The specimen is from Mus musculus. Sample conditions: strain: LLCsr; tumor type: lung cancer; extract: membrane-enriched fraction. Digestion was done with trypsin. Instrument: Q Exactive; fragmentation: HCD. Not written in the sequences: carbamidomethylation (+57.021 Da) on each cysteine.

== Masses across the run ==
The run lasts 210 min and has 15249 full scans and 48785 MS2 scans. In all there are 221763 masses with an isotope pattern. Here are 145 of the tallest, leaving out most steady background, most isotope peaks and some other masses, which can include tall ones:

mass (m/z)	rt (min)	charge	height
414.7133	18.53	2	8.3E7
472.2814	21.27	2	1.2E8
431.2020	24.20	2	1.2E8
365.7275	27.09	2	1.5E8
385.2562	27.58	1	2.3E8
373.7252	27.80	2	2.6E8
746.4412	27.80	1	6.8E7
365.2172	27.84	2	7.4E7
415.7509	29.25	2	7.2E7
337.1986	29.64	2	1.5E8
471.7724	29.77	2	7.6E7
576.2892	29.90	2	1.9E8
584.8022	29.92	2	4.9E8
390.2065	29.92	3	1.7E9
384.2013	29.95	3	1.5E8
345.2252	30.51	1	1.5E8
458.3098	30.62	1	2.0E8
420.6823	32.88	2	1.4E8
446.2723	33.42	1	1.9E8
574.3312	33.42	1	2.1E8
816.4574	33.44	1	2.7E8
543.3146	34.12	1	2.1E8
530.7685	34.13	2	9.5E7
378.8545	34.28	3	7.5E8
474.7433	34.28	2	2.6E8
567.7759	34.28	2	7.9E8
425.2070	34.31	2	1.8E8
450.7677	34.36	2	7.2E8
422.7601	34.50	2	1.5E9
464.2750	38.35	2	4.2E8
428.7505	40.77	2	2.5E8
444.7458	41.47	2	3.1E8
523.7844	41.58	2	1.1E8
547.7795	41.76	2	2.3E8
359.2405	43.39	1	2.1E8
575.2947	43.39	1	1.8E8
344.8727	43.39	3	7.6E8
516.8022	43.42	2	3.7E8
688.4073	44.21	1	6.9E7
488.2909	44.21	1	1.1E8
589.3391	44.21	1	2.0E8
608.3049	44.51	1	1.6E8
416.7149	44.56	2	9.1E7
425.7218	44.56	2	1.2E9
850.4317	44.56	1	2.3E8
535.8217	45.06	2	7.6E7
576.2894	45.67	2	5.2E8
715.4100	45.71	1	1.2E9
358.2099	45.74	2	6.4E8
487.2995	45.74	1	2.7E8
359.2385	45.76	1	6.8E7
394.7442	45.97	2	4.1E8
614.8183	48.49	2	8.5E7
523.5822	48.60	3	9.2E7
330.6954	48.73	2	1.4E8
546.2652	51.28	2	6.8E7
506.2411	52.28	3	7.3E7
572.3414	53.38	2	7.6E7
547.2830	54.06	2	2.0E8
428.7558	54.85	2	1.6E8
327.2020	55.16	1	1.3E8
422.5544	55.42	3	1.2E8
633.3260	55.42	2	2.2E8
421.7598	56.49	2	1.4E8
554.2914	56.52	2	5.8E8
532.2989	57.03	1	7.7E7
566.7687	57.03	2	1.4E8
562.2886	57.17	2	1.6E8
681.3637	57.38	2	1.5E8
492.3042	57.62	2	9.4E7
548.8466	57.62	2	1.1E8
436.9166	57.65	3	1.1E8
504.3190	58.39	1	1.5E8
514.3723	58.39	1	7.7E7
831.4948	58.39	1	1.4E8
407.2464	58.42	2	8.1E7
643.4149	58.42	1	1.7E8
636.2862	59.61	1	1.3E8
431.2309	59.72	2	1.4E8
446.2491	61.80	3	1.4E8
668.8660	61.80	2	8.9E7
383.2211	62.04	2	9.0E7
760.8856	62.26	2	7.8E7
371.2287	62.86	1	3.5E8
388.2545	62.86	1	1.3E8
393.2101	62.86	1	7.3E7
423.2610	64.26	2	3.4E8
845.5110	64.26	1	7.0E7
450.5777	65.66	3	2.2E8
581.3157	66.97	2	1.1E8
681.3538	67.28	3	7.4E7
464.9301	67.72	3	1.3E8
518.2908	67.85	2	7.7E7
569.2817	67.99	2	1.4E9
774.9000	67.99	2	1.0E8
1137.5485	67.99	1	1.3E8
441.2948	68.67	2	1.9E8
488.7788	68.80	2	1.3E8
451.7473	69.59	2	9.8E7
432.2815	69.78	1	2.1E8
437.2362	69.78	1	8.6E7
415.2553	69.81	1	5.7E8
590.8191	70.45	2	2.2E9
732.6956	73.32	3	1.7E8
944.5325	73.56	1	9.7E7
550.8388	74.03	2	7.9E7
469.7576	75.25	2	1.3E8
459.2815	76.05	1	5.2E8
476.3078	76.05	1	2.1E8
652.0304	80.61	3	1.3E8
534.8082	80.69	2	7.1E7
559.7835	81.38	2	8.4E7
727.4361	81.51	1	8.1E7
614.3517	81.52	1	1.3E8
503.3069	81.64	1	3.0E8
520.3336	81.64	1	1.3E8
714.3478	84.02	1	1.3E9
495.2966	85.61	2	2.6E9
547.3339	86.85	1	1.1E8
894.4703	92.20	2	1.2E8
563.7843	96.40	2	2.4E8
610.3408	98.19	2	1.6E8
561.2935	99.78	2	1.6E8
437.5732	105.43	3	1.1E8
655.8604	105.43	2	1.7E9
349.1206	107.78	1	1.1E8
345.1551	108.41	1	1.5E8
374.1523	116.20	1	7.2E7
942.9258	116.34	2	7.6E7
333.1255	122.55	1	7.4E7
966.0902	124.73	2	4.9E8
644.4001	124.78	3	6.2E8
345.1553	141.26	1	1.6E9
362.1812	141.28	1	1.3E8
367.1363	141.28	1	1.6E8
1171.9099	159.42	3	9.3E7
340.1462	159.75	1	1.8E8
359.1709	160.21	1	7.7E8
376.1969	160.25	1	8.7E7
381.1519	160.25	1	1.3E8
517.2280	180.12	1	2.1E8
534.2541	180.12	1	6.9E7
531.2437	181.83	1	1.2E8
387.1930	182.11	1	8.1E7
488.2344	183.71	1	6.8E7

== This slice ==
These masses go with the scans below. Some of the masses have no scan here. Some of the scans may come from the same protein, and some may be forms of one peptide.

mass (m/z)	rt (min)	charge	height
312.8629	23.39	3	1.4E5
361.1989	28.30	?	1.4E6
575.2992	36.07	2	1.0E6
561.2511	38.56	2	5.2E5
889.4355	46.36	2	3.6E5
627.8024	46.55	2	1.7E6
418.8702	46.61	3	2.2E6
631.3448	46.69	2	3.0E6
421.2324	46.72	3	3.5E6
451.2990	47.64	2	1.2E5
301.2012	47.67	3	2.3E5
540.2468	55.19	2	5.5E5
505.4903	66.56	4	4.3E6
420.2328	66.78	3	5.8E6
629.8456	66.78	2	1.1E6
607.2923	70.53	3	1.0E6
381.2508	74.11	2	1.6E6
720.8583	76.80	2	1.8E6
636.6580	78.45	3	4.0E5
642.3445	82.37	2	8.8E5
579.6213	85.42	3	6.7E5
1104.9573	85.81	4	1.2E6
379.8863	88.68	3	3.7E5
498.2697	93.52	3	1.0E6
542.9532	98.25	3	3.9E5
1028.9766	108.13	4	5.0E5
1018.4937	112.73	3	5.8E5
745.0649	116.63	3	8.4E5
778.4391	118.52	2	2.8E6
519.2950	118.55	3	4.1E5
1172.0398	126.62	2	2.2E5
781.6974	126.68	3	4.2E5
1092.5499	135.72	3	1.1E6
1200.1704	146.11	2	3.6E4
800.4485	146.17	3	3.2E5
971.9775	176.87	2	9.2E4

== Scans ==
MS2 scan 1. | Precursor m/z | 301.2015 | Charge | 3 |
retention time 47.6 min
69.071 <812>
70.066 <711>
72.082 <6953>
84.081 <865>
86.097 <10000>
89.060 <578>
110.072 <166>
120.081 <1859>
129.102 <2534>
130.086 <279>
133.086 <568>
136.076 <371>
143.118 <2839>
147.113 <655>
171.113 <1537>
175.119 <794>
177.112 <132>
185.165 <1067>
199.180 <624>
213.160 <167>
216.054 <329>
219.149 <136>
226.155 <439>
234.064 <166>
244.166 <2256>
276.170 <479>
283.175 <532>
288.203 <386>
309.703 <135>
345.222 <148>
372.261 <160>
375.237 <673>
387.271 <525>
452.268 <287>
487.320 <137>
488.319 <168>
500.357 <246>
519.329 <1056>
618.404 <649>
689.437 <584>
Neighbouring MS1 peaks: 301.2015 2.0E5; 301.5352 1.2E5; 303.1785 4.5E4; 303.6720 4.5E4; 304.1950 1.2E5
Marked peaks:
- 147.11: y1 +K
- 244.17: y2 +P
- 372.26: y3 +K
- 519.33: y4 +F
- 618.40: y5 +V
- 309.70: y5²⁺
- 689.44: y6 +A
- 345.22: y6²⁺
- 213.16: b2 +IV
- 129.10: y1-H2O
- 130.09: y1-NH3
- 226.16: y2-H2O
- 185.17: a2
- 143.12: int(VA-CO)
- 171.11: int(VA)
- 276.17: int(FK)
- 375.24: int(VFK)
- 70.07: Imm-P
- 72.08: Imm-V
- 84.08: Imm-K-NH3
- 86.10: Imm-L/I
- 120.08: Imm-F
First choice: IVAVFKPK [0.99]
From: Phosphatidylinositol 4-kinase type 2-alpha (Pi4k2a, Q2TBE6)

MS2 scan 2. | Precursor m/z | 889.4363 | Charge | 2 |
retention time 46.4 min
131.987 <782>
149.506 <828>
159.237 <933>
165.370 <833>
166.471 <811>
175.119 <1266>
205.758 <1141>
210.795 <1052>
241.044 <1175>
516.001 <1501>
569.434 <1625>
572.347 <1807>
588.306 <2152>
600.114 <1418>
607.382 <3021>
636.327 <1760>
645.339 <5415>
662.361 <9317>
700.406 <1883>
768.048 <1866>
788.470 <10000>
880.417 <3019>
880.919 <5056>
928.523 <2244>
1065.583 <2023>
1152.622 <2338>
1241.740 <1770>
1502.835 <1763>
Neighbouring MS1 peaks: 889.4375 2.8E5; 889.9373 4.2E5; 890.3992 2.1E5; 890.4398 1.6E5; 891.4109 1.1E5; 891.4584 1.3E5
Marked peaks:
- 175.12: y1 +R
- 572.35: y5
- 700.41: y6 +Q
- 928.52: y8 +EV
- 1065.58: y9 +H
- 1152.62: y10 +S
- 645.34: y11²⁺ +H
- 636.33: y11-H2O²⁺
- 880.42: prec-H2O²⁺
- 880.92: prec-NH3²⁺
First choice: SESGQHSHEVQGLLNR [0.90]
From: UL16 binding protein 1 (Ulbp1, Q8HWA3)

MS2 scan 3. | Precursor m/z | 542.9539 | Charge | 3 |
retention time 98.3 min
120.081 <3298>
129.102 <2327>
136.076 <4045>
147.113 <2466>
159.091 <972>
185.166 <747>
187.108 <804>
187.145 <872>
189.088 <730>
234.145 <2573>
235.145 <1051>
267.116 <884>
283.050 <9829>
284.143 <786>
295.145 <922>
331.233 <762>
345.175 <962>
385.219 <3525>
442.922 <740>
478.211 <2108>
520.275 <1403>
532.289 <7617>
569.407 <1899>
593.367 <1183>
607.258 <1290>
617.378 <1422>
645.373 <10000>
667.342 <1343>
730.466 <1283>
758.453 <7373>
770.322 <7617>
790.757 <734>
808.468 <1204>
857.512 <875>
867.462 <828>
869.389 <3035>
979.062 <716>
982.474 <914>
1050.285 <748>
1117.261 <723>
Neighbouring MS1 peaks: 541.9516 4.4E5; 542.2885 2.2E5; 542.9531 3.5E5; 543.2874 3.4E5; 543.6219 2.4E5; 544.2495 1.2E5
Marked peaks:
- 147.11: y1 +K
- 234.15: y2 +S
- 478.21: y4 +DE
- 607.26: y5 +E
- 770.32: y6 +Y
- 869.39: y7 +V
- 982.47: y8 +L
- 385.22: b3 +RID
- 532.29: b4 +F
- 645.37: b5 +I
- 758.45: b6 +L
- 129.10: y1-H2O
- 345.18: y3-H2O
- 617.38: a5
- 730.47: a6
- 120.08: Imm-F
- 136.08: Imm-Y
First choice: RIDFILVYEDESK [0.99]
From: Anoctamin-6 (Ano6, Q6P9J9)

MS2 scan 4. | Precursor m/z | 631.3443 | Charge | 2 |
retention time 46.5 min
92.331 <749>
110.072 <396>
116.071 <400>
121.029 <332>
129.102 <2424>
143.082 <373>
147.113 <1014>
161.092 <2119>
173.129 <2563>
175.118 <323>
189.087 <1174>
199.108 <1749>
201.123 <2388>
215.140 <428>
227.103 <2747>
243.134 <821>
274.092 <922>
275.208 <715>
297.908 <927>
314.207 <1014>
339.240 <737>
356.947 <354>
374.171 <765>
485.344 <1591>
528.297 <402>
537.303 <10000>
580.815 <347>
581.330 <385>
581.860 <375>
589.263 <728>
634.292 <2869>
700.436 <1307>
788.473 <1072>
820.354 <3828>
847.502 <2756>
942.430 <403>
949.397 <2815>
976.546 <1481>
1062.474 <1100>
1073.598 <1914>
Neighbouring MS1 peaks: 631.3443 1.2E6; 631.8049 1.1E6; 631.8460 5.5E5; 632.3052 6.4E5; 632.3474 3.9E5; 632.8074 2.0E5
Marked peaks:
- 147.11: y1 +K
- 275.21: y2 +K
- 485.34: y4 +PL
- 700.44: y6 +SQ
- 847.50: y7 +F
- 976.55: y8 +E
- 1073.60: y9 +P
- 537.30: y9²⁺
- 580.82: y10²⁺ +S
- 189.09: b2 +TS
- 129.10: y1-H2O
- 528.30: y9-H2O²⁺
- 161.09: a2
- 199.11: int(PE-CO)
- 227.10: int(PE)
- 339.24: int(PLK)
- 374.17: int(PEF)
- 589.26: int(PEFSQ)
First choice: TSPEFSQPLKK [0.99]
From: Thioredoxin-related transmembrane protein 1 (Tmx1, Q8VBT0)
Further peaks fit a co-eluting peptide: SLLEGEGSSGGGGR, charge 2, m/z 631.80; its peaks: y1 175.12, b2 201.12, b3 314.21, y8 634.29, y10 820.35, y11 949.40, y12 1062.47

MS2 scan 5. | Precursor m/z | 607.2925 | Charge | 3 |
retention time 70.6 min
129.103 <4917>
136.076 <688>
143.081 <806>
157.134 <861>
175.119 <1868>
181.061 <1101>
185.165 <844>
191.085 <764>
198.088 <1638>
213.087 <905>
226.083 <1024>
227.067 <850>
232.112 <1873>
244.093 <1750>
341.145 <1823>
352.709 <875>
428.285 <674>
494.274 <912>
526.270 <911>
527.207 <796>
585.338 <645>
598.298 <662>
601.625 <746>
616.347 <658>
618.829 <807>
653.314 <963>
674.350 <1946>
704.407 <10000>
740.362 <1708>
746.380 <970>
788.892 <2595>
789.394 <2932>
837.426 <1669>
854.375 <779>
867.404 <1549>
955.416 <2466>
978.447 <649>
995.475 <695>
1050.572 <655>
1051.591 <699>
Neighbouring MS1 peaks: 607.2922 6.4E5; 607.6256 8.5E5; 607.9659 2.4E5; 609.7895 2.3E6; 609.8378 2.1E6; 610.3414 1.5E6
Marked peaks:
- 175.12: y1 +R
- 494.27: y4 +TFA
- 704.41: y6 +PL
- 352.71: y6²⁺
- 1050.57: y9 +SMK
- 618.83: y11²⁺ +GE
- 740.36: y13²⁺ +DQ
- 788.89: y14²⁺ +P
- 244.09: b2 +QD
- 341.15: b3 +P
- 674.35: y12-NH3²⁺
- 226.08: b2-H2O
- 227.07: b2-NH3
- 601.63: prec-NH3³⁺
- 213.09: int(DP)
- 527.21: int(PDQGE)
- 789.39: y14²⁺ 13C
First choice: QDPDQGESMKPLTFAR [0.90]
From: Glycosyltransferase 8 domain-containing protein 1 (Glt8d1, Q6NSU3)

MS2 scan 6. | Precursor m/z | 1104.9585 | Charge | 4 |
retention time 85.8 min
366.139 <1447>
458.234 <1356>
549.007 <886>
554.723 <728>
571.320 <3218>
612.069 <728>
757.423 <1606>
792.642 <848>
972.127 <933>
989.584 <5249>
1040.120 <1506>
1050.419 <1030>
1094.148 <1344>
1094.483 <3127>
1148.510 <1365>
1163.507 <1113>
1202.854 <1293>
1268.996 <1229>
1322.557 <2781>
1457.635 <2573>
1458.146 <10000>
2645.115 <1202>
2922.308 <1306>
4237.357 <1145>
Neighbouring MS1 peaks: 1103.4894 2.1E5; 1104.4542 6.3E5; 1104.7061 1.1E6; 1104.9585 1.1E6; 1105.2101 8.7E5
Marked peaks: no assignments
First choice: unassigned

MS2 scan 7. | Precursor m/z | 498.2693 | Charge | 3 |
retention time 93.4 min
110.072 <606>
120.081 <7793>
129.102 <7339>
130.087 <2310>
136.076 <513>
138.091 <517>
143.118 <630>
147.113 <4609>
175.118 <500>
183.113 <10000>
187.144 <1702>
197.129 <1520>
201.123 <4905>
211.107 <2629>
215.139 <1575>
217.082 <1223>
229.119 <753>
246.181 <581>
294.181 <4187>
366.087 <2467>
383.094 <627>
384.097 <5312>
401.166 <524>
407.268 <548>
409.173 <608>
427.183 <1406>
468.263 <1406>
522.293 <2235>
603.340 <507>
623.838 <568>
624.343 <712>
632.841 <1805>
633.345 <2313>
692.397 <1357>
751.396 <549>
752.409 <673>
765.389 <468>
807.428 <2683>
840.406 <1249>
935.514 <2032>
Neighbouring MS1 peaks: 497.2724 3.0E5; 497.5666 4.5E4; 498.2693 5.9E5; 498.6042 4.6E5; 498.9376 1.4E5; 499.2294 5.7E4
Marked peaks:
- 147.11: y1 +K
- 294.18: y2 +F
- 407.27: y3 +I
- 522.29: y4 +D
- 692.40: y6 +GI
- 807.43: y7 +D
- 935.51: y8 +K
- 468.26: y8²⁺
- 632.84: y11²⁺ +DTL
- 229.12: b2 +EV
- 129.10: y1-H2O
- 130.09: y1-NH3
- 623.84: y11-H2O²⁺
- 211.11: b2-H2O
- 427.18: b4-H2O
- 840.41: b8-H2O
- 201.12: a2
- 187.14: int(TL-CO)
- 197.13: int(TL-H2O)
- 215.14: int(TL)
- 217.08: int(DT)
- 401.17: int(DGID)
- 120.08: Imm-F
- 624.34: y11-H2O²⁺ 13C
- 633.35: y11²⁺ 13C
First choice: EVDTLKDGIDIFK [0.99]
From: UL16 binding protein 1 (Ulbp1, Q8HWA3)

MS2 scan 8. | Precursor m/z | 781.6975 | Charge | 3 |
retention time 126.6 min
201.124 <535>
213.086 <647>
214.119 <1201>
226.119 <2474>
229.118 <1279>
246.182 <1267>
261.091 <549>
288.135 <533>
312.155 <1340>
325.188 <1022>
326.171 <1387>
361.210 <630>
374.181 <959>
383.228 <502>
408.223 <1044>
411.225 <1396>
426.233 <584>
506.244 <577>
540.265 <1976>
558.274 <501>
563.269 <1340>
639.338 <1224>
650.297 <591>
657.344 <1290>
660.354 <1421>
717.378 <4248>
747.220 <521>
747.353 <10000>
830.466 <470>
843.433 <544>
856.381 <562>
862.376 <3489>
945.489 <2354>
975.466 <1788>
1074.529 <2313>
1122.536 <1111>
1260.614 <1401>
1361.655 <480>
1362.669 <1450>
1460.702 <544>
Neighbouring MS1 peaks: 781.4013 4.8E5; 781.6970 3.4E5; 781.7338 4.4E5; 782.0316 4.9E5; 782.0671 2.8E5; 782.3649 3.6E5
Marked peaks:
- 506.24: y4
- 563.27: y5 +G
- 650.30: y6 +S
- 747.35: y7 +P
- 374.18: y7²⁺
- 862.38: y8 +D
- 975.47: y9 +L
- 1122.54: y10 +F
- 214.12: b2 +VN
- 326.17: int(PVE)
First choice: VNPVEYSTAMEFLDPSGPMMK [0.90]
From: Sphingomyelin phosphodiesterase 4 (Smpd4, Q6ZPR5)
Further peaks fit a co-eluting peptide: ETVVEVPQVTWEDIGGLEDVK, charge 3, m/z 781.40; its peaks: y2 246.18, y3 361.21, b5 558.27, b6 657.34, y6 660.35, y7 717.38, y8 830.47, y9 945.49, y10 1074.53, y11 1260.61, y12 1361.66

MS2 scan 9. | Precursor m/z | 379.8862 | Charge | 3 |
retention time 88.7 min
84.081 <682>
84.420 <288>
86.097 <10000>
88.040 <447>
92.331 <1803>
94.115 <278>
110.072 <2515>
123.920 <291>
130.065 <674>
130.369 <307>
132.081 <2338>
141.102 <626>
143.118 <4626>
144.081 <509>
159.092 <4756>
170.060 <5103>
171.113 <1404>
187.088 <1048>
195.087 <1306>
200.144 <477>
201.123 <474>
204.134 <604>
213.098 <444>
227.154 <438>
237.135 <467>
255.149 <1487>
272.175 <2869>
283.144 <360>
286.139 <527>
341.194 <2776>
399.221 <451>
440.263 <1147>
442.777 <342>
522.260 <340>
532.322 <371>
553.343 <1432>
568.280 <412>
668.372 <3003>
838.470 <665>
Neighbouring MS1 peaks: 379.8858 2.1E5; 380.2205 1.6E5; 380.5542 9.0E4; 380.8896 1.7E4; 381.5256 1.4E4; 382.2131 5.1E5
Marked peaks: no assignments
First choice: unknown

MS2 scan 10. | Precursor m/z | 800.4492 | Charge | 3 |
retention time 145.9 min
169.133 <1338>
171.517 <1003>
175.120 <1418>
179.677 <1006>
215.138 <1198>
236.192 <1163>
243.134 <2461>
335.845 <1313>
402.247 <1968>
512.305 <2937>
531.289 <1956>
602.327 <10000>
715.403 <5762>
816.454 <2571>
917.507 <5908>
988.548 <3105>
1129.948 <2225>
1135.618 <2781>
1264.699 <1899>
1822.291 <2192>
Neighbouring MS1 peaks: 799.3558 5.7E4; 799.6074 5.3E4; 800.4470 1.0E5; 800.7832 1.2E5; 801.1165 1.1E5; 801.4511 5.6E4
Marked peaks:
- 175.12: y1 +R
- 402.25: y3 +NI
- 531.29: y4 +E
- 602.33: y5 +A
- 715.40: y6 +I
- 816.45: y7 +T
- 917.51: y8 +T
- 988.55: y9 +A
- 1135.62: y10 +F
- 243.13: b2 +EI
- 512.31: b5 +IGV
- 1264.70: b12
- 215.14: a2
First choice: EIIGVVSQEPVLFATTIAENIR [0.99]
From: ATP-dependent translocase ABCB1 (Abcb1b, P06795) (or a close relative)

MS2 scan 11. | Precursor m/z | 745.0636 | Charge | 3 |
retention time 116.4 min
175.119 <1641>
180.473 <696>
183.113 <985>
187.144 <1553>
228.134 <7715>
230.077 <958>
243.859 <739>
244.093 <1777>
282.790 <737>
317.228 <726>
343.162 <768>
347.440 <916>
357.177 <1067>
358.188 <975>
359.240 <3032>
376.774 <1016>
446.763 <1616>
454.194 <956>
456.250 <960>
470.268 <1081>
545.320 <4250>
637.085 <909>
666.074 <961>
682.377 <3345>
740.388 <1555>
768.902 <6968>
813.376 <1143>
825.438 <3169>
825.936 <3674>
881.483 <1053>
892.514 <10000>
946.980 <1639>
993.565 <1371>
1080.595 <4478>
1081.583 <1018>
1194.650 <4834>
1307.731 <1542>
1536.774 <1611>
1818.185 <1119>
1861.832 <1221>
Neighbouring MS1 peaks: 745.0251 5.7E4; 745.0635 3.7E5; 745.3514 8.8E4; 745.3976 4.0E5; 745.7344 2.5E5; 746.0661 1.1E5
Marked peaks:
- 175.12: y1 +R
- 359.24: y3 +AI
- 545.32: y4 +W
- 682.38: y5 +H
- 892.51: y7 +PL
- 446.76: y7²⁺
- 993.57: y8 +T
- 1080.60: y9 +S
- 1194.65: y10 +N
- 1307.73: y11 +L
- 740.39: y13²⁺ +GD
- 1536.77: y14 +G
- 768.90: y14²⁺
- 825.44: y15²⁺ +L
- 946.98: y17²⁺ +DQ
- 228.13: b3 +GAV
- 456.25: b5 +ID
- 230.08: int(GGD)
- 244.09: int(DQ)
- 343.16: int(DLN)
- 357.18: int(IDQ)
- 825.94: y15²⁺ 13C
First choice: GAVIDQLGGDLNSTPLHWAIR [0.99]
From: Palmitoyltransferase ZDHHC13 (Zdhhc13, Q9CWU2)

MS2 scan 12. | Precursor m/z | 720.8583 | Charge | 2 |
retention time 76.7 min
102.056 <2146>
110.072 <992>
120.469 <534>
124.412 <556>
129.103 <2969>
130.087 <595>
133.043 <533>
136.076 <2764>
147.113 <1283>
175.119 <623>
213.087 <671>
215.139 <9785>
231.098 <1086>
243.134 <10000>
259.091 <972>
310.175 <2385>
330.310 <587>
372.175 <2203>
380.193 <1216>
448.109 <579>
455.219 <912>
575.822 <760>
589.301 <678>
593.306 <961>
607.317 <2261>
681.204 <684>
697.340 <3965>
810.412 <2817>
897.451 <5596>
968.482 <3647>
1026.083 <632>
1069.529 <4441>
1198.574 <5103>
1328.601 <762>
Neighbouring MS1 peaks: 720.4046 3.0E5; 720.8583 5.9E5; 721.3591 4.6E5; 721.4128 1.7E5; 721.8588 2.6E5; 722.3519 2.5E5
Marked peaks:
- 147.11: y1 +K
- 310.18: y2 +Y
- 697.34: y5 +CNI
- 810.41: y6 +L
- 897.45: y7 +S
- 968.48: y8 +A
- 1069.53: y9 +T
- 1198.57: y10 +E
- 243.13: b2 +IE
- 372.18: b3 +E
- 129.10: y1-H2O
- 130.09: y1-NH3
- 455.22: b4-H2O
- 215.14: a2
- 213.09: int(ET-H2O)
- 231.10: int(ET)
- 259.09: int(EE)
- 102.06: Imm-E
- 133.04: Imm-C(cam)
- 136.08: Imm-Y
First choice: IEETASLCNIYK [0.99]
From: UL16 binding protein 1 (Ulbp1, Q8HWA3)

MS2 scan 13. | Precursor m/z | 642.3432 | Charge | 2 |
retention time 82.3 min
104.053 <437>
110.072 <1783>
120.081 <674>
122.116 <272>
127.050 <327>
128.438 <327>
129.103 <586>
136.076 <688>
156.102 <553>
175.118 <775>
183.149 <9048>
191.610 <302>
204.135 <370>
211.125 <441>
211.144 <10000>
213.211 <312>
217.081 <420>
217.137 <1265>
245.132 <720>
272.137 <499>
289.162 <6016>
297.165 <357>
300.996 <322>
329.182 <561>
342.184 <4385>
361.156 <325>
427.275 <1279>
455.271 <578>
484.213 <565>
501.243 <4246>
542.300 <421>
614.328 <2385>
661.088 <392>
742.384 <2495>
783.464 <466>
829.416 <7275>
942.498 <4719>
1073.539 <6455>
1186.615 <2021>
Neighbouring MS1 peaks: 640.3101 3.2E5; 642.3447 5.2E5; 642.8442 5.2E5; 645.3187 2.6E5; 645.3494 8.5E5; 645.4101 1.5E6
Marked peaks:
- 175.12: y1 +R
- 289.16: y2 +N
- 501.24: y4 +PD
- 614.33: y5 +L
- 742.38: y6 +Q
- 829.42: y7 +S
- 942.50: y8 +L
- 1073.54: y9 +M
- 1186.62: y10 +L
- 211.14: b2 +PL
- 342.18: b3 +M
- 455.27: b4 +L
- 542.30: b5 +S
- 272.14: y2-NH3
- 484.21: y4-NH3
- 183.15: a2
- 427.28: a4
- 217.14: int(LM-CO)
- 245.13: int(LM)
- 329.18: int(LSQ)
- 104.05: Imm-M
First choice: PLMLSQLPDNR [0.99]
From: Ras-related protein Rab-33B (Rab33b, O35963)

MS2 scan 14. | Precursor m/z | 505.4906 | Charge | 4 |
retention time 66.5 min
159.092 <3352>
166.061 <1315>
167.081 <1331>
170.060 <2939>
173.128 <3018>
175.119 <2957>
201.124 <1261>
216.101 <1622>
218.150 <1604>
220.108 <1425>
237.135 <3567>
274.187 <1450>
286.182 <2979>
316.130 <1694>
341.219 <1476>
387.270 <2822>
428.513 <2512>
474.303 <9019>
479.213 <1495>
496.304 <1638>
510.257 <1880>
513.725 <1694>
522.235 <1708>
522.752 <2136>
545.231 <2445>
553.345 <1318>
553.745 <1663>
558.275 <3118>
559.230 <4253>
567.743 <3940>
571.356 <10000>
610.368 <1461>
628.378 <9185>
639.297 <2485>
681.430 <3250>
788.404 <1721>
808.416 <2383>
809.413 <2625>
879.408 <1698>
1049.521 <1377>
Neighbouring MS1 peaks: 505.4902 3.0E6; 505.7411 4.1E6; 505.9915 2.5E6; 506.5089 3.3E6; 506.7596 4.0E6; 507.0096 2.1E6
Marked peaks:
- 175.12: y1 +R
- 274.19: y2 +V
- 387.27: y3 +L
- 474.30: y4 +S
- 571.36: y5 +P
- 286.18: y5²⁺
- 628.38: y6 +G
- 788.40: y7 +C
- 316.13: b2 +WE
- 567.74: b9²⁺
- 553.35: y5-H2O
- 610.37: y6-H2O
- 173.13: int(SL-CO)
- 201.12: int(SL)
- 159.09: Imm-W
First choice: WEALHAHECPCGPSLVR [0.99]
From: Holocytochrome c-type synthase (Hccs, P53702)

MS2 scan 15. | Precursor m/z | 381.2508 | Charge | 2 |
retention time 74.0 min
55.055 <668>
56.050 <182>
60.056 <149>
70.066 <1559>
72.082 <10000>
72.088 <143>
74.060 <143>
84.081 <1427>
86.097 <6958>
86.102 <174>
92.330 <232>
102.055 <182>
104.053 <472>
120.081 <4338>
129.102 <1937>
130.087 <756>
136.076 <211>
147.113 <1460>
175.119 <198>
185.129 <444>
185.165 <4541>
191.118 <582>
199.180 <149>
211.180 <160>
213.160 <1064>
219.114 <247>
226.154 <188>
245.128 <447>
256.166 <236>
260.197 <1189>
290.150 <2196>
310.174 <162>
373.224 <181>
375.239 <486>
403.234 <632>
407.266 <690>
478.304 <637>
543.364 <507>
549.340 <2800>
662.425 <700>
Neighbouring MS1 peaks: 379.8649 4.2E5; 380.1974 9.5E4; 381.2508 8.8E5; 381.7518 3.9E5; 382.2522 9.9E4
Marked peaks:
- 147.11: y1 +K
- 260.20: y2 +L
- 407.27: y3 +F
- 478.30: y4 +A
- 549.34: y5 +A
- 662.43: y6 +L
- 213.16: b2 +VL
- 129.10: y1-H2O
- 130.09: y1-NH3
- 185.17: a2
- 185.13: int(LA)
- 191.12: int(AF-CO)
- 219.11: int(AF)
- 256.17: int(LAA)
- 290.15: int(AAF)
- 403.23: int(LAAF)
- 72.08: Imm-V
- 84.08: Imm-K-NH3
- 86.10: Imm-L/I
- 120.08: Imm-F
First choice: VLAAFLK [0.99]
From: UL16 binding protein 1 (Ulbp1, Q8HWA3)

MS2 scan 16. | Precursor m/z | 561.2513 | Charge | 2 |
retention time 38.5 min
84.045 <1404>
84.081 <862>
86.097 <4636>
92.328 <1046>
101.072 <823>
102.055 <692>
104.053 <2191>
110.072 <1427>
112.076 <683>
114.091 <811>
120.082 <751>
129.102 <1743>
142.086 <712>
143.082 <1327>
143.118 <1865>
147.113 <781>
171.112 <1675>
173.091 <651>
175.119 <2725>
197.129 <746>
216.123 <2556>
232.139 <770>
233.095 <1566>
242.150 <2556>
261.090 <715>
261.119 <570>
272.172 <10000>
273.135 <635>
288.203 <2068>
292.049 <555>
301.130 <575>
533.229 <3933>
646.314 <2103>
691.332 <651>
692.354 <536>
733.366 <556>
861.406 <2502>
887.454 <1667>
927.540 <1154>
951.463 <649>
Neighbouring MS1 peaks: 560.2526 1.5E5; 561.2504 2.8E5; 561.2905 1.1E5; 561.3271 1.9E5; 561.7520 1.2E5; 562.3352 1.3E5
Marked peaks:
- 175.12: y1 +R
- 288.20: y2 +L
- 646.31: y5 +END
- 861.41: y8 +GGT
- 261.09: b2 +ME
- 233.10: a2
- 84.05: Imm-E-H2O
- 86.10: Imm-L/I
- 102.06: Imm-E
- 104.05: Imm-M
First choice: MEGGTENDLR [0.65]
From: Serrate RNA effector molecule homolog (Srrt, Q99MR6), if the peptide is right

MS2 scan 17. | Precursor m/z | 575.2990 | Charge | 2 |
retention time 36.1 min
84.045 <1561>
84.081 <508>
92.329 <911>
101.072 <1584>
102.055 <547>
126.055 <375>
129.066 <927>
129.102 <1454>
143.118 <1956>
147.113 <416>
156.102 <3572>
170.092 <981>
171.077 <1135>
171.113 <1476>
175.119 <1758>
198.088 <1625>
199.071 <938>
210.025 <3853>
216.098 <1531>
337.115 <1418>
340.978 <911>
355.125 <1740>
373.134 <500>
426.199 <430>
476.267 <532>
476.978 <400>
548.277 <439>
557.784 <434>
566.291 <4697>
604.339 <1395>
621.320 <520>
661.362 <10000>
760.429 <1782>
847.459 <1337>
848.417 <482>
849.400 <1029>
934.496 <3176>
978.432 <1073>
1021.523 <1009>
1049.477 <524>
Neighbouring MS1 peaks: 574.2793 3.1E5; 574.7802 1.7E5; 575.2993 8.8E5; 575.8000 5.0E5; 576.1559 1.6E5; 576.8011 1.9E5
Marked peaks:
- 175.12: y1 +R
- 604.34: y5
- 661.36: y6 +G
- 760.43: y7 +V
- 847.46: y8 +S
- 934.50: y9 +S
- 1021.52: y10 +S
- 216.10: b2 +QS
- 198.09: b2-H2O
- 199.07: b2-NH3
- 373.13: b4-NH3
- 101.07: a1
- 566.29: prec-H2O²⁺
- 84.05: Imm-Q-NH3
First choice: QSSSVGSQTLR [0.99]
From: Histone H3-like centromeric protein A (Cenpa, O35216)

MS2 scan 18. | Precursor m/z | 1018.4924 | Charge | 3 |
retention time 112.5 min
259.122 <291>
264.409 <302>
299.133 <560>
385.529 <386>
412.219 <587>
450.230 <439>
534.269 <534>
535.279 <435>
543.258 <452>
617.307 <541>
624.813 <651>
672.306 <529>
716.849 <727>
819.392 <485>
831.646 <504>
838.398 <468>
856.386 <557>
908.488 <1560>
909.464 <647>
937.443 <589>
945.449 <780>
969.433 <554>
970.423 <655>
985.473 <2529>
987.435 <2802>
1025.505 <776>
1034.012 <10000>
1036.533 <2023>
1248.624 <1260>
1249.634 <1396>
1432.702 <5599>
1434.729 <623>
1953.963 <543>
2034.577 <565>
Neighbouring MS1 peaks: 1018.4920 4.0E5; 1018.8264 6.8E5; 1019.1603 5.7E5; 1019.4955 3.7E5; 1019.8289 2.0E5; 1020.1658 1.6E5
Marked peaks:
- 450.23: y4
- 908.49: y8
- 1036.53: y9 +Q
- 1248.62: y11 +PD
- 624.81: y11²⁺
- 1432.70: y13 +PS
- 716.85: y13²⁺
- 985.47: y18²⁺
- 1034.01: y19²⁺ +P
- 987.44: b9
- 1025.51: y19-NH3²⁺
- 838.40: b8-H2O
- 969.43: b9-H2O
- 970.42: b9-NH3
- 299.13: int(PSN)
- 412.22: int(PSNL)
- 534.27: int(PPPNQ)
- 543.26: int(PSNLM)
- 1249.63: y11 13C
First choice: ESLDPSNLMPPPNQTPSPDQPFTLSTSR [0.90]
From: Holocytochrome c-type synthase (Hccs, P53702)

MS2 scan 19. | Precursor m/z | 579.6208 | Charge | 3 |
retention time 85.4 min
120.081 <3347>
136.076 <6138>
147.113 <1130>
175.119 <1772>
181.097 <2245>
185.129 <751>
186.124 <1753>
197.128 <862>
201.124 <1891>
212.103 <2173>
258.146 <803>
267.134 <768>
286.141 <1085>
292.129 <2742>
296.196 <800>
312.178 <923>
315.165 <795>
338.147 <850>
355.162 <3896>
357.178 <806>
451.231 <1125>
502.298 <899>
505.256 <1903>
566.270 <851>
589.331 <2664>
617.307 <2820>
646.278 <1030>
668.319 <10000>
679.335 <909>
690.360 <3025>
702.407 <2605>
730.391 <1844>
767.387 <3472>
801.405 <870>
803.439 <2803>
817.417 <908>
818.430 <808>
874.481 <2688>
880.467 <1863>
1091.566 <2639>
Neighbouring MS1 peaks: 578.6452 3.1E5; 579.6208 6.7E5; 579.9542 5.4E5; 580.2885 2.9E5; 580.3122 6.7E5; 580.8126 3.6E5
Marked peaks:
- 175.12: y1 +R
- 505.26: y4 +QMA
- 668.32: y5 +Y
- 767.39: y6 +V
- 880.47: y7 +L
- 1091.57: y9 +PN
- 292.13: b2 +YQ
- 646.28: b5 +PEQ
- 355.16: int(QPE)
- 679.34: int(PEQPNL)
- 136.08: Imm-Y
First choice: YQPEQPNLVYQMAR [0.99]
From: High affinity cationic amino acid transporter 1 (Slc7a1, Q09143)

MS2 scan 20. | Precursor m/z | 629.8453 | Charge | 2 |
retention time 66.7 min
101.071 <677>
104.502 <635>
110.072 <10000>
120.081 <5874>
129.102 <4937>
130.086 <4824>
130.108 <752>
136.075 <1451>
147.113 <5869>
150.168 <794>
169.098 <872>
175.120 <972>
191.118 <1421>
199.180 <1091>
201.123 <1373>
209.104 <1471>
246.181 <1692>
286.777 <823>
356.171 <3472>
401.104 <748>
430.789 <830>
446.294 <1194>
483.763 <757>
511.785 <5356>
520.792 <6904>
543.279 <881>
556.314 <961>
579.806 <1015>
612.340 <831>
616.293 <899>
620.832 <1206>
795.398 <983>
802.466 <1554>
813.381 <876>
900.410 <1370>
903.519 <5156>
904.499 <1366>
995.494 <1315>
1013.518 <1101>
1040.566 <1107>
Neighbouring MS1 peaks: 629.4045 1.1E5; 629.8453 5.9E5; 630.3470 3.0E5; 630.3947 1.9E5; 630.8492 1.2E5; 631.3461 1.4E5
Marked peaks:
- 147.11: y1 +K
- 246.18: y2 +V
- 446.29: y4 +SL
- 802.47: y7 +NIE
- 903.52: y8 +T
- 1040.57: y9 +H
- 520.79: y9²⁺
- 556.31: y10²⁺ +A
- 356.17: b3 +FAH
- 813.38: b7
- 900.41: b8 +S
- 1013.52: b9 +L
- 129.10: y1-H2O
- 130.09: y1-NH3
- 511.79: y9-H2O²⁺
- 995.49: b9-H2O
- 191.12: a2
- 620.83: prec-H2O²⁺
- 201.12: int(SL)
- 209.10: int(AH)
- 110.07: Imm-H
- 120.08: Imm-F
- 130.11: y1-H2O 13C
First choice: FAHTNIESLVK [0.99]
From: Protein disulfide-isomerase A3 (Pdia3, P27773)

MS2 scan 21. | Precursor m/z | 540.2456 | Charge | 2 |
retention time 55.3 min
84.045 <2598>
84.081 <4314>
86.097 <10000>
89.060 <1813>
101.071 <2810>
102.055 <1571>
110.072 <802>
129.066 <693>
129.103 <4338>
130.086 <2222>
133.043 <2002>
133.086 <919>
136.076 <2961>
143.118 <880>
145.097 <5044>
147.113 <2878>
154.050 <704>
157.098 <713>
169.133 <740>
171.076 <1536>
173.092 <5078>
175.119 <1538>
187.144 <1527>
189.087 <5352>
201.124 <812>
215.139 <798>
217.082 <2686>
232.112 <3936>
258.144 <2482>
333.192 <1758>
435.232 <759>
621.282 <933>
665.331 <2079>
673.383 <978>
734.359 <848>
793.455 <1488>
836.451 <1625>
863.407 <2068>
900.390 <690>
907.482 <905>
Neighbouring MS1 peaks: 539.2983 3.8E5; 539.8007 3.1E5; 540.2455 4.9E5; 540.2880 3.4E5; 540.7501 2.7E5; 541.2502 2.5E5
Marked peaks:
- 147.11: y1 +K
- 333.19: y2 +W
- 621.28: y4 +CQ
- 734.36: y5 +I
- 863.41: y6 +E
- 217.08: b2 +SE
- 129.10: y1-H2O
- 130.09: y1-NH3
- 189.09: a2
- 84.05: Imm-E-H2O
- 84.08: Imm-K-NH3
- 86.10: Imm-L/I
- 101.07: Imm-Q
- 102.06: Imm-E
- 133.04: Imm-C(cam)
First choice: SEEICQWK [0.99]
From: GPI alpha-1,4-mannosyltransferase I, stabilizing subunit (Pigx, Q99LV7)

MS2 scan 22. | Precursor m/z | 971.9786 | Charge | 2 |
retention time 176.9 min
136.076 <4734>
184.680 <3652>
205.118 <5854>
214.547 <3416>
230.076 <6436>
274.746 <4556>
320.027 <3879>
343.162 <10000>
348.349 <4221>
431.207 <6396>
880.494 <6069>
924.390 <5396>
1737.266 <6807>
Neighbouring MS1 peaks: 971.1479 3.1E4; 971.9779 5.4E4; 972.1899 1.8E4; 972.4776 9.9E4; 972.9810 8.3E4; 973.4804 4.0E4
Marked peaks:
- 205.12: y2 +VS
- 230.08: b2 +ND
- 343.16: b3 +I
- 136.08: Imm-Y
First choice: NDIFAIGSLMDDYLGLVS [0.60]
From: DNA-directed RNA polymerase II subunit RPB7 (Polr2g, P62488), if the peptide is right

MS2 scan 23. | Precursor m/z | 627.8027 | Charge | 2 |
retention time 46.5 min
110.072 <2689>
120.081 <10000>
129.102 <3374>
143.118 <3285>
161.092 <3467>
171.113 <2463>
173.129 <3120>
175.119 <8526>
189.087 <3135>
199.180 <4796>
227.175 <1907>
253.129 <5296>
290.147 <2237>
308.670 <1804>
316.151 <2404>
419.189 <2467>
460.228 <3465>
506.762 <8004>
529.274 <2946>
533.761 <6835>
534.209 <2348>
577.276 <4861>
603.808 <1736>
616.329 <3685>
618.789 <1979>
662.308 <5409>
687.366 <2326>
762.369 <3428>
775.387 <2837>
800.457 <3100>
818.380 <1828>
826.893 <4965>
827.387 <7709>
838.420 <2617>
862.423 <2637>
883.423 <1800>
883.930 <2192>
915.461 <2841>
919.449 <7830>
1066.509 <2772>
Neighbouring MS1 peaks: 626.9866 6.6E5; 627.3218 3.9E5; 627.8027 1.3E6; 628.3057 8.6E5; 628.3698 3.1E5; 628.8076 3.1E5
Marked peaks:
- 175.12: y1 +R
- 290.15: y2 +D
- 419.19: y3 +E
- 534.21: y4 +D
- 662.31: y5 +K
- 775.39: y6 +L
- 862.42: y7 +S
- 919.45: y8 +G
- 460.23: y8²⁺
- 1066.51: y9 +F
- 533.76: y9²⁺
- 577.28: y10²⁺ +S
- 189.09: b2 +TS
- 161.09: a2
- 618.79: prec-H2O²⁺
- 120.08: Imm-F
First choice: TSFGSLKDEDR [0.99]
From: NADH dehydrogenase [ubiquinone] flavoprotein 1, mitochondrial (Ndufv1, Q91YT0)

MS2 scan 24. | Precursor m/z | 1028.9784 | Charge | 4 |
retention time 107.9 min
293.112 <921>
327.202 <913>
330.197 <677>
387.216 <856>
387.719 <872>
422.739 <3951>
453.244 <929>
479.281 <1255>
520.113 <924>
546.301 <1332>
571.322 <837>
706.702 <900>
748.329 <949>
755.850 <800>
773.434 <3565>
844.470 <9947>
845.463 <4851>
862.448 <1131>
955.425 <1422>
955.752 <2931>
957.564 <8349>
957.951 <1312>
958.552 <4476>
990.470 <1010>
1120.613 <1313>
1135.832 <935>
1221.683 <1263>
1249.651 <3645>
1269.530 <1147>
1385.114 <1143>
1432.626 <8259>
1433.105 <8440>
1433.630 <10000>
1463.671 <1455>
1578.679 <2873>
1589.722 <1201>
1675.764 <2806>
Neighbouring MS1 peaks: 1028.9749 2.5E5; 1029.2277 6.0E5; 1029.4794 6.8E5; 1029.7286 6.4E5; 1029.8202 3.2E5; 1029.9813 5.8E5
Marked peaks:
- 862.45: y7
- 1463.67: y12
- 1578.68: y13 +D
- 1675.76: y14 +P
- 1432.63: y23²⁺
- 955.43: y23³⁺
- 546.30: b4
- 330.20: b5²⁺ +I
- 773.43: b6 +N
- 387.22: b6²⁺
- 844.47: b7 +A
- 422.74: b7²⁺
- 957.56: b8 +I
- 479.28: b8²⁺
- 1120.61: b9 +Y
- 1249.65: b10 +E
- 293.11: int(YE)
- 955.75: y23³⁺ 13C
First choice: RFEIINAIYEPTEEECEWKPDEEDEVSEELKEK [0.90]
From: Nucleosome assembly protein 1-like 1 (Nap1l1, P28656)

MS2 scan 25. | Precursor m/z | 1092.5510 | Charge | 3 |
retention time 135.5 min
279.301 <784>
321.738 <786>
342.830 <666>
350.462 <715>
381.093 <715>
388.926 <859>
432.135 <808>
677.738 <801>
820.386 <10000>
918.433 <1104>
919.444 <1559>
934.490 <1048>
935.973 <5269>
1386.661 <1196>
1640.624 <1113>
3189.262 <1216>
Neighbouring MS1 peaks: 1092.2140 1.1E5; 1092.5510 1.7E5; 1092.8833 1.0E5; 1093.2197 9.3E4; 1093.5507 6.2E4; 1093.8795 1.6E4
Marked peaks:
- 820.39: y7
- 919.44: y8 +V
- 935.97: y17²⁺
- 918.43: b8
- 1386.66: b13-H2O
First choice: SPVFMQIDLQSSAPPLLDDSLTVPETCSVK isolated at M+1 [0.60]
From: UL16 binding protein 1 (Ulbp1, Q8HWA3), if the peptide is right

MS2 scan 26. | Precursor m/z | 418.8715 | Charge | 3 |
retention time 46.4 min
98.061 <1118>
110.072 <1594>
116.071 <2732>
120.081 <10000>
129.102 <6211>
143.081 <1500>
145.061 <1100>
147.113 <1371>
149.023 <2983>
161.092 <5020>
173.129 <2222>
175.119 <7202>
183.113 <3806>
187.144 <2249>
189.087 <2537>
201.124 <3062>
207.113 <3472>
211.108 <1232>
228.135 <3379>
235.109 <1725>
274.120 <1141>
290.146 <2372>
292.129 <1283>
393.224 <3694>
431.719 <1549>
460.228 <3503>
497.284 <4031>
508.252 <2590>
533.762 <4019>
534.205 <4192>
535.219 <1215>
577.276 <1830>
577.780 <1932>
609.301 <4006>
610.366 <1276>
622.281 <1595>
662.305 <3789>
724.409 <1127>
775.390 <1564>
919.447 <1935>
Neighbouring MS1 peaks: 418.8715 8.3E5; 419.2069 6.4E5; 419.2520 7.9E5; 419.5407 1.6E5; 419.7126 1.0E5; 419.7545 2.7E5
Same neutral mass as scan 23, at another charge and at about the same time. Recurring here: scan 23's y1, y2, y5, y6, y8, y8²⁺, y9²⁺ and y10²⁺.
Marked peaks:
- 175.12: y1 +R
- 290.15: y2 +D
- 662.31: y5 +KDE
- 775.39: y6 +L
- 431.72: y7²⁺ +S
- 919.45: y8 +G
- 460.23: y8²⁺
- 533.76: y9²⁺ +F
- 577.28: y10²⁺ +S
- 189.09: b2 +TS
- 161.09: a2
- 145.06: int(GS)
- 173.13: int(SL-CO)
- 183.11: int(SL-H2O)
- 201.12: int(SL)
- 207.11: int(SF-CO)
- 235.11: int(SF)
- 274.12: int(SFG-H2O)
- 292.13: int(SFG)
- 120.08: Imm-F
- 577.78: y10²⁺ 13C
First choice: TSFGSLKDEDR [0.99]
From: NADH dehydrogenase [ubiquinone] flavoprotein 1, mitochondrial (Ndufv1, Q91YT0)

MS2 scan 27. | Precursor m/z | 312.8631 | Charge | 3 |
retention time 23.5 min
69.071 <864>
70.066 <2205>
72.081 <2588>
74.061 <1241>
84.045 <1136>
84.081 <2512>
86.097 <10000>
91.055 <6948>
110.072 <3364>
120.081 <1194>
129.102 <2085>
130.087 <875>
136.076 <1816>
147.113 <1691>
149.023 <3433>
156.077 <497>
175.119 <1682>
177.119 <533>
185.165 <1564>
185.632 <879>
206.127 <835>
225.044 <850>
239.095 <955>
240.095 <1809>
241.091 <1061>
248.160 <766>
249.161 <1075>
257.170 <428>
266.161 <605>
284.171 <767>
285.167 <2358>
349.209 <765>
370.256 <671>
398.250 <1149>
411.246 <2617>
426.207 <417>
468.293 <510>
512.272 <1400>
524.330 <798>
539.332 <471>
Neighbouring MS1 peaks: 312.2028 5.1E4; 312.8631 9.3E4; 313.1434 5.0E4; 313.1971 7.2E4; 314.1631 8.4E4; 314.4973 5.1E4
Marked peaks:
- 147.11: y1 +K
- 74.06: y1²⁺
- 284.17: y2 +H
- 468.29: y4 +AI
- 539.33: y5 +A
- 285.17: b2 +RQ
- 398.25: b3 +I
- 129.10: y1-H2O
- 130.09: y1-NH3
- 266.16: y2-H2O
- 257.17: a2
- 370.26: a3
- 84.05: Imm-Q-NH3
- 84.08: Imm-K-NH3
- 86.10: Imm-L/I
- 110.07: Imm-H
First choice: RQIAAIHK [0.98]
From: Structural maintenance of chromosomes protein 3 (Smc3, Q9CW03)

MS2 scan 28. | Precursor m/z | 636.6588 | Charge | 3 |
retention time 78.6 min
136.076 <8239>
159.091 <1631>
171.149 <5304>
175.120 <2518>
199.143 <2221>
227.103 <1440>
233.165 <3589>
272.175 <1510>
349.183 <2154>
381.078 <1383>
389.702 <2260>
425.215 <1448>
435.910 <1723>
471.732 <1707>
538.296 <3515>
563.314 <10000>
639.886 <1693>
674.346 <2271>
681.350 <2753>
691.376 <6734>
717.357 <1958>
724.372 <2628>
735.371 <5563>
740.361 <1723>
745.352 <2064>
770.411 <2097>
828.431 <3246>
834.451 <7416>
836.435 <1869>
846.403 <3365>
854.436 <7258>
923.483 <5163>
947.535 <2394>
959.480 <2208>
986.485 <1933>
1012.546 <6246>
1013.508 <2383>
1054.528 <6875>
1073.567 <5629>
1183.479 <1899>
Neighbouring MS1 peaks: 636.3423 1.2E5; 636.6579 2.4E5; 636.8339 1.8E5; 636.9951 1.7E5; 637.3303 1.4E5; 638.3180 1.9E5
Marked peaks:
- 175.12: y1 +R
- 349.18: y3 +SS
- 563.31: y5 +TL
- 691.38: y6 +Q
- 854.44: y7 +Y
- 681.35: b7
- 923.48: b9 +LE
- 1054.53: b10 +M
- 674.35: y6-NH3
- 836.44: y7-H2O
- 136.08: Imm-Y
First choice: KPSPPSSLEMYQTLSSR [0.90]
From: Stromal interaction molecule 2 (Stim2, P83093)

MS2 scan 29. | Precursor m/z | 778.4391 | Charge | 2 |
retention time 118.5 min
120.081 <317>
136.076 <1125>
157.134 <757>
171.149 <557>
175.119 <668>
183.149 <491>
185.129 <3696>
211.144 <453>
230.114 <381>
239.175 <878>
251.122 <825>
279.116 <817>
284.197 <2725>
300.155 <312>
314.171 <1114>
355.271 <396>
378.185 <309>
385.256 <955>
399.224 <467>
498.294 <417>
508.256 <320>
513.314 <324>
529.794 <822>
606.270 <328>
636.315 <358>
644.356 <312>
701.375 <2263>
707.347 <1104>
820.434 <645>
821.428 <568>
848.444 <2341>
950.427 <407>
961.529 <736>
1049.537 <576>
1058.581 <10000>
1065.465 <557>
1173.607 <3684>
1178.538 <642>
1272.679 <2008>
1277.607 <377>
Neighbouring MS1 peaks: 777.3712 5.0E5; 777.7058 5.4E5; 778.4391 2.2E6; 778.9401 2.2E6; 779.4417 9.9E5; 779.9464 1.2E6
Marked peaks:
- 175.12: y1 +R
- 385.26: y3 +PI
- 513.31: y4 +Q
- 644.36: y5 +M
- 701.38: y6 +G
- 848.44: y7 +F
- 961.53: y8 +L
- 1058.58: y9 +P
- 529.79: y9²⁺
- 1173.61: y10 +D
- 1272.68: y11 +V
- 185.13: b2 +LA
- 284.20: b3 +V
- 498.29: b5 +VD
- 157.13: a2
- 183.15: int(PL-CO)
- 211.14: int(PL)
- 314.17: int(VVD)
- 120.08: Imm-F
First choice: LAVVDPLFGMQPIR [0.99]
From: Asparagine synthetase [glutamine-hydrolyzing] (Asns, Q61024)
Further peaks fit a co-eluting peptide: MFVLDEADEMLSR, charge 2, m/z 778.36; its peaks: b2 279.12, b3 378.19, y8 950.43, y10 1178.54, y11 1277.61

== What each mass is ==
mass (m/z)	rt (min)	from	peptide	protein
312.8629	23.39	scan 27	RQIAAIHK	Smc3
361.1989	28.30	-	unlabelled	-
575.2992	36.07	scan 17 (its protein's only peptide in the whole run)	QSSSVGSQTLR	Cenpa (rests on one peptide)
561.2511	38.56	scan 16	MEGGTENDLR (uncertain)	Srrt, if the peptide is right
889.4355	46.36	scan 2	SESGQHSHEVQGLLNR	Ulbp1
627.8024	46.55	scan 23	TSFGSLKDEDR	Ndufv1
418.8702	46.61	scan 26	TSFGSLKDEDR	Ndufv1
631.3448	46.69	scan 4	TSPEFSQPLKK	Tmx1
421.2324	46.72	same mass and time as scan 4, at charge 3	TSPEFSQPLKK	Tmx1
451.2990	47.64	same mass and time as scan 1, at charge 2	IVAVFKPK	Pi4k2a
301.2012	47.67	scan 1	IVAVFKPK	Pi4k2a
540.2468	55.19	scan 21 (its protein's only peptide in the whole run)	SEEICQWK	Pigx (rests on one peptide)
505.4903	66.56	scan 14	WEALHAHECPCGPSLVR	Hccs
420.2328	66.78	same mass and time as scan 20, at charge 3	FAHTNIESLVK	Pdia3
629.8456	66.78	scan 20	FAHTNIESLVK	Pdia3
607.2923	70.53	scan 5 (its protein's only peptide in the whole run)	QDPDQGESMKPLTFAR	Glt8d1 (rests on one peptide)
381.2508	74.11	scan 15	VLAAFLK	Ulbp1
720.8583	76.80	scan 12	IEETASLCNIYK	Ulbp1
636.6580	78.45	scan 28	KPSPPSSLEMYQTLSSR	Stim2
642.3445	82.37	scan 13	PLMLSQLPDNR	Rab33b
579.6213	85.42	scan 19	YQPEQPNLVYQMAR	Slc7a1
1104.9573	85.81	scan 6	unlabelled	-
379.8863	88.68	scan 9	unlabelled	-
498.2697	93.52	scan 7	EVDTLKDGIDIFK	Ulbp1
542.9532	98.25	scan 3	RIDFILVYEDESK	Ano6
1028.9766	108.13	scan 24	RFEIINAIYEPTEEECEWKPDEEDEVSEELKEK	Nap1l1
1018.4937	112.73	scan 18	ESLDPSNLMPPPNQTPSPDQPFTLSTSR	Hccs
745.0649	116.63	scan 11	GAVIDQLGGDLNSTPLHWAIR	Zdhhc13
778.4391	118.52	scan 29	LAVVDPLFGMQPIR	Asns
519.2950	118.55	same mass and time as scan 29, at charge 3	LAVVDPLFGMQPIR	Asns
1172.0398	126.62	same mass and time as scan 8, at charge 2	VNPVEYSTAMEFLDPSGPMMK	Smpd4
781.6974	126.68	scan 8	VNPVEYSTAMEFLDPSGPMMK	Smpd4
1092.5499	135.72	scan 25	SPVFMQIDLQSSAPPLLDDSLTVPETCSVK isolated at M+1 (uncertain)	Ulbp1, if the peptide is right
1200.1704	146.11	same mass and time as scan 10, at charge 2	EIIGVVSQEPVLFATTIAENIR	Abcb1b (or a close relative)
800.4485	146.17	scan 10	EIIGVVSQEPVLFATTIAENIR	Abcb1b (or a close relative)
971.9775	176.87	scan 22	NDIFAIGSLMDDYLGLVS (uncertain)	Polr2g, if the peptide is right

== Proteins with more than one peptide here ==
- Scans 2, 7, 12 and 15: 4 peptides of UL16 binding protein 1 (Ulbp1, Q8HWA3). These scans cover residues 28-39, 43-58, 88-100 and 175-181 of its 334 residues. Scan 25 may belong here too.
- Scans 14 and 18: 2 peptides of Holocytochrome c-type synthase (Hccs, P53702). These scans cover residues 81-108 and 172-188 of its 272 residues.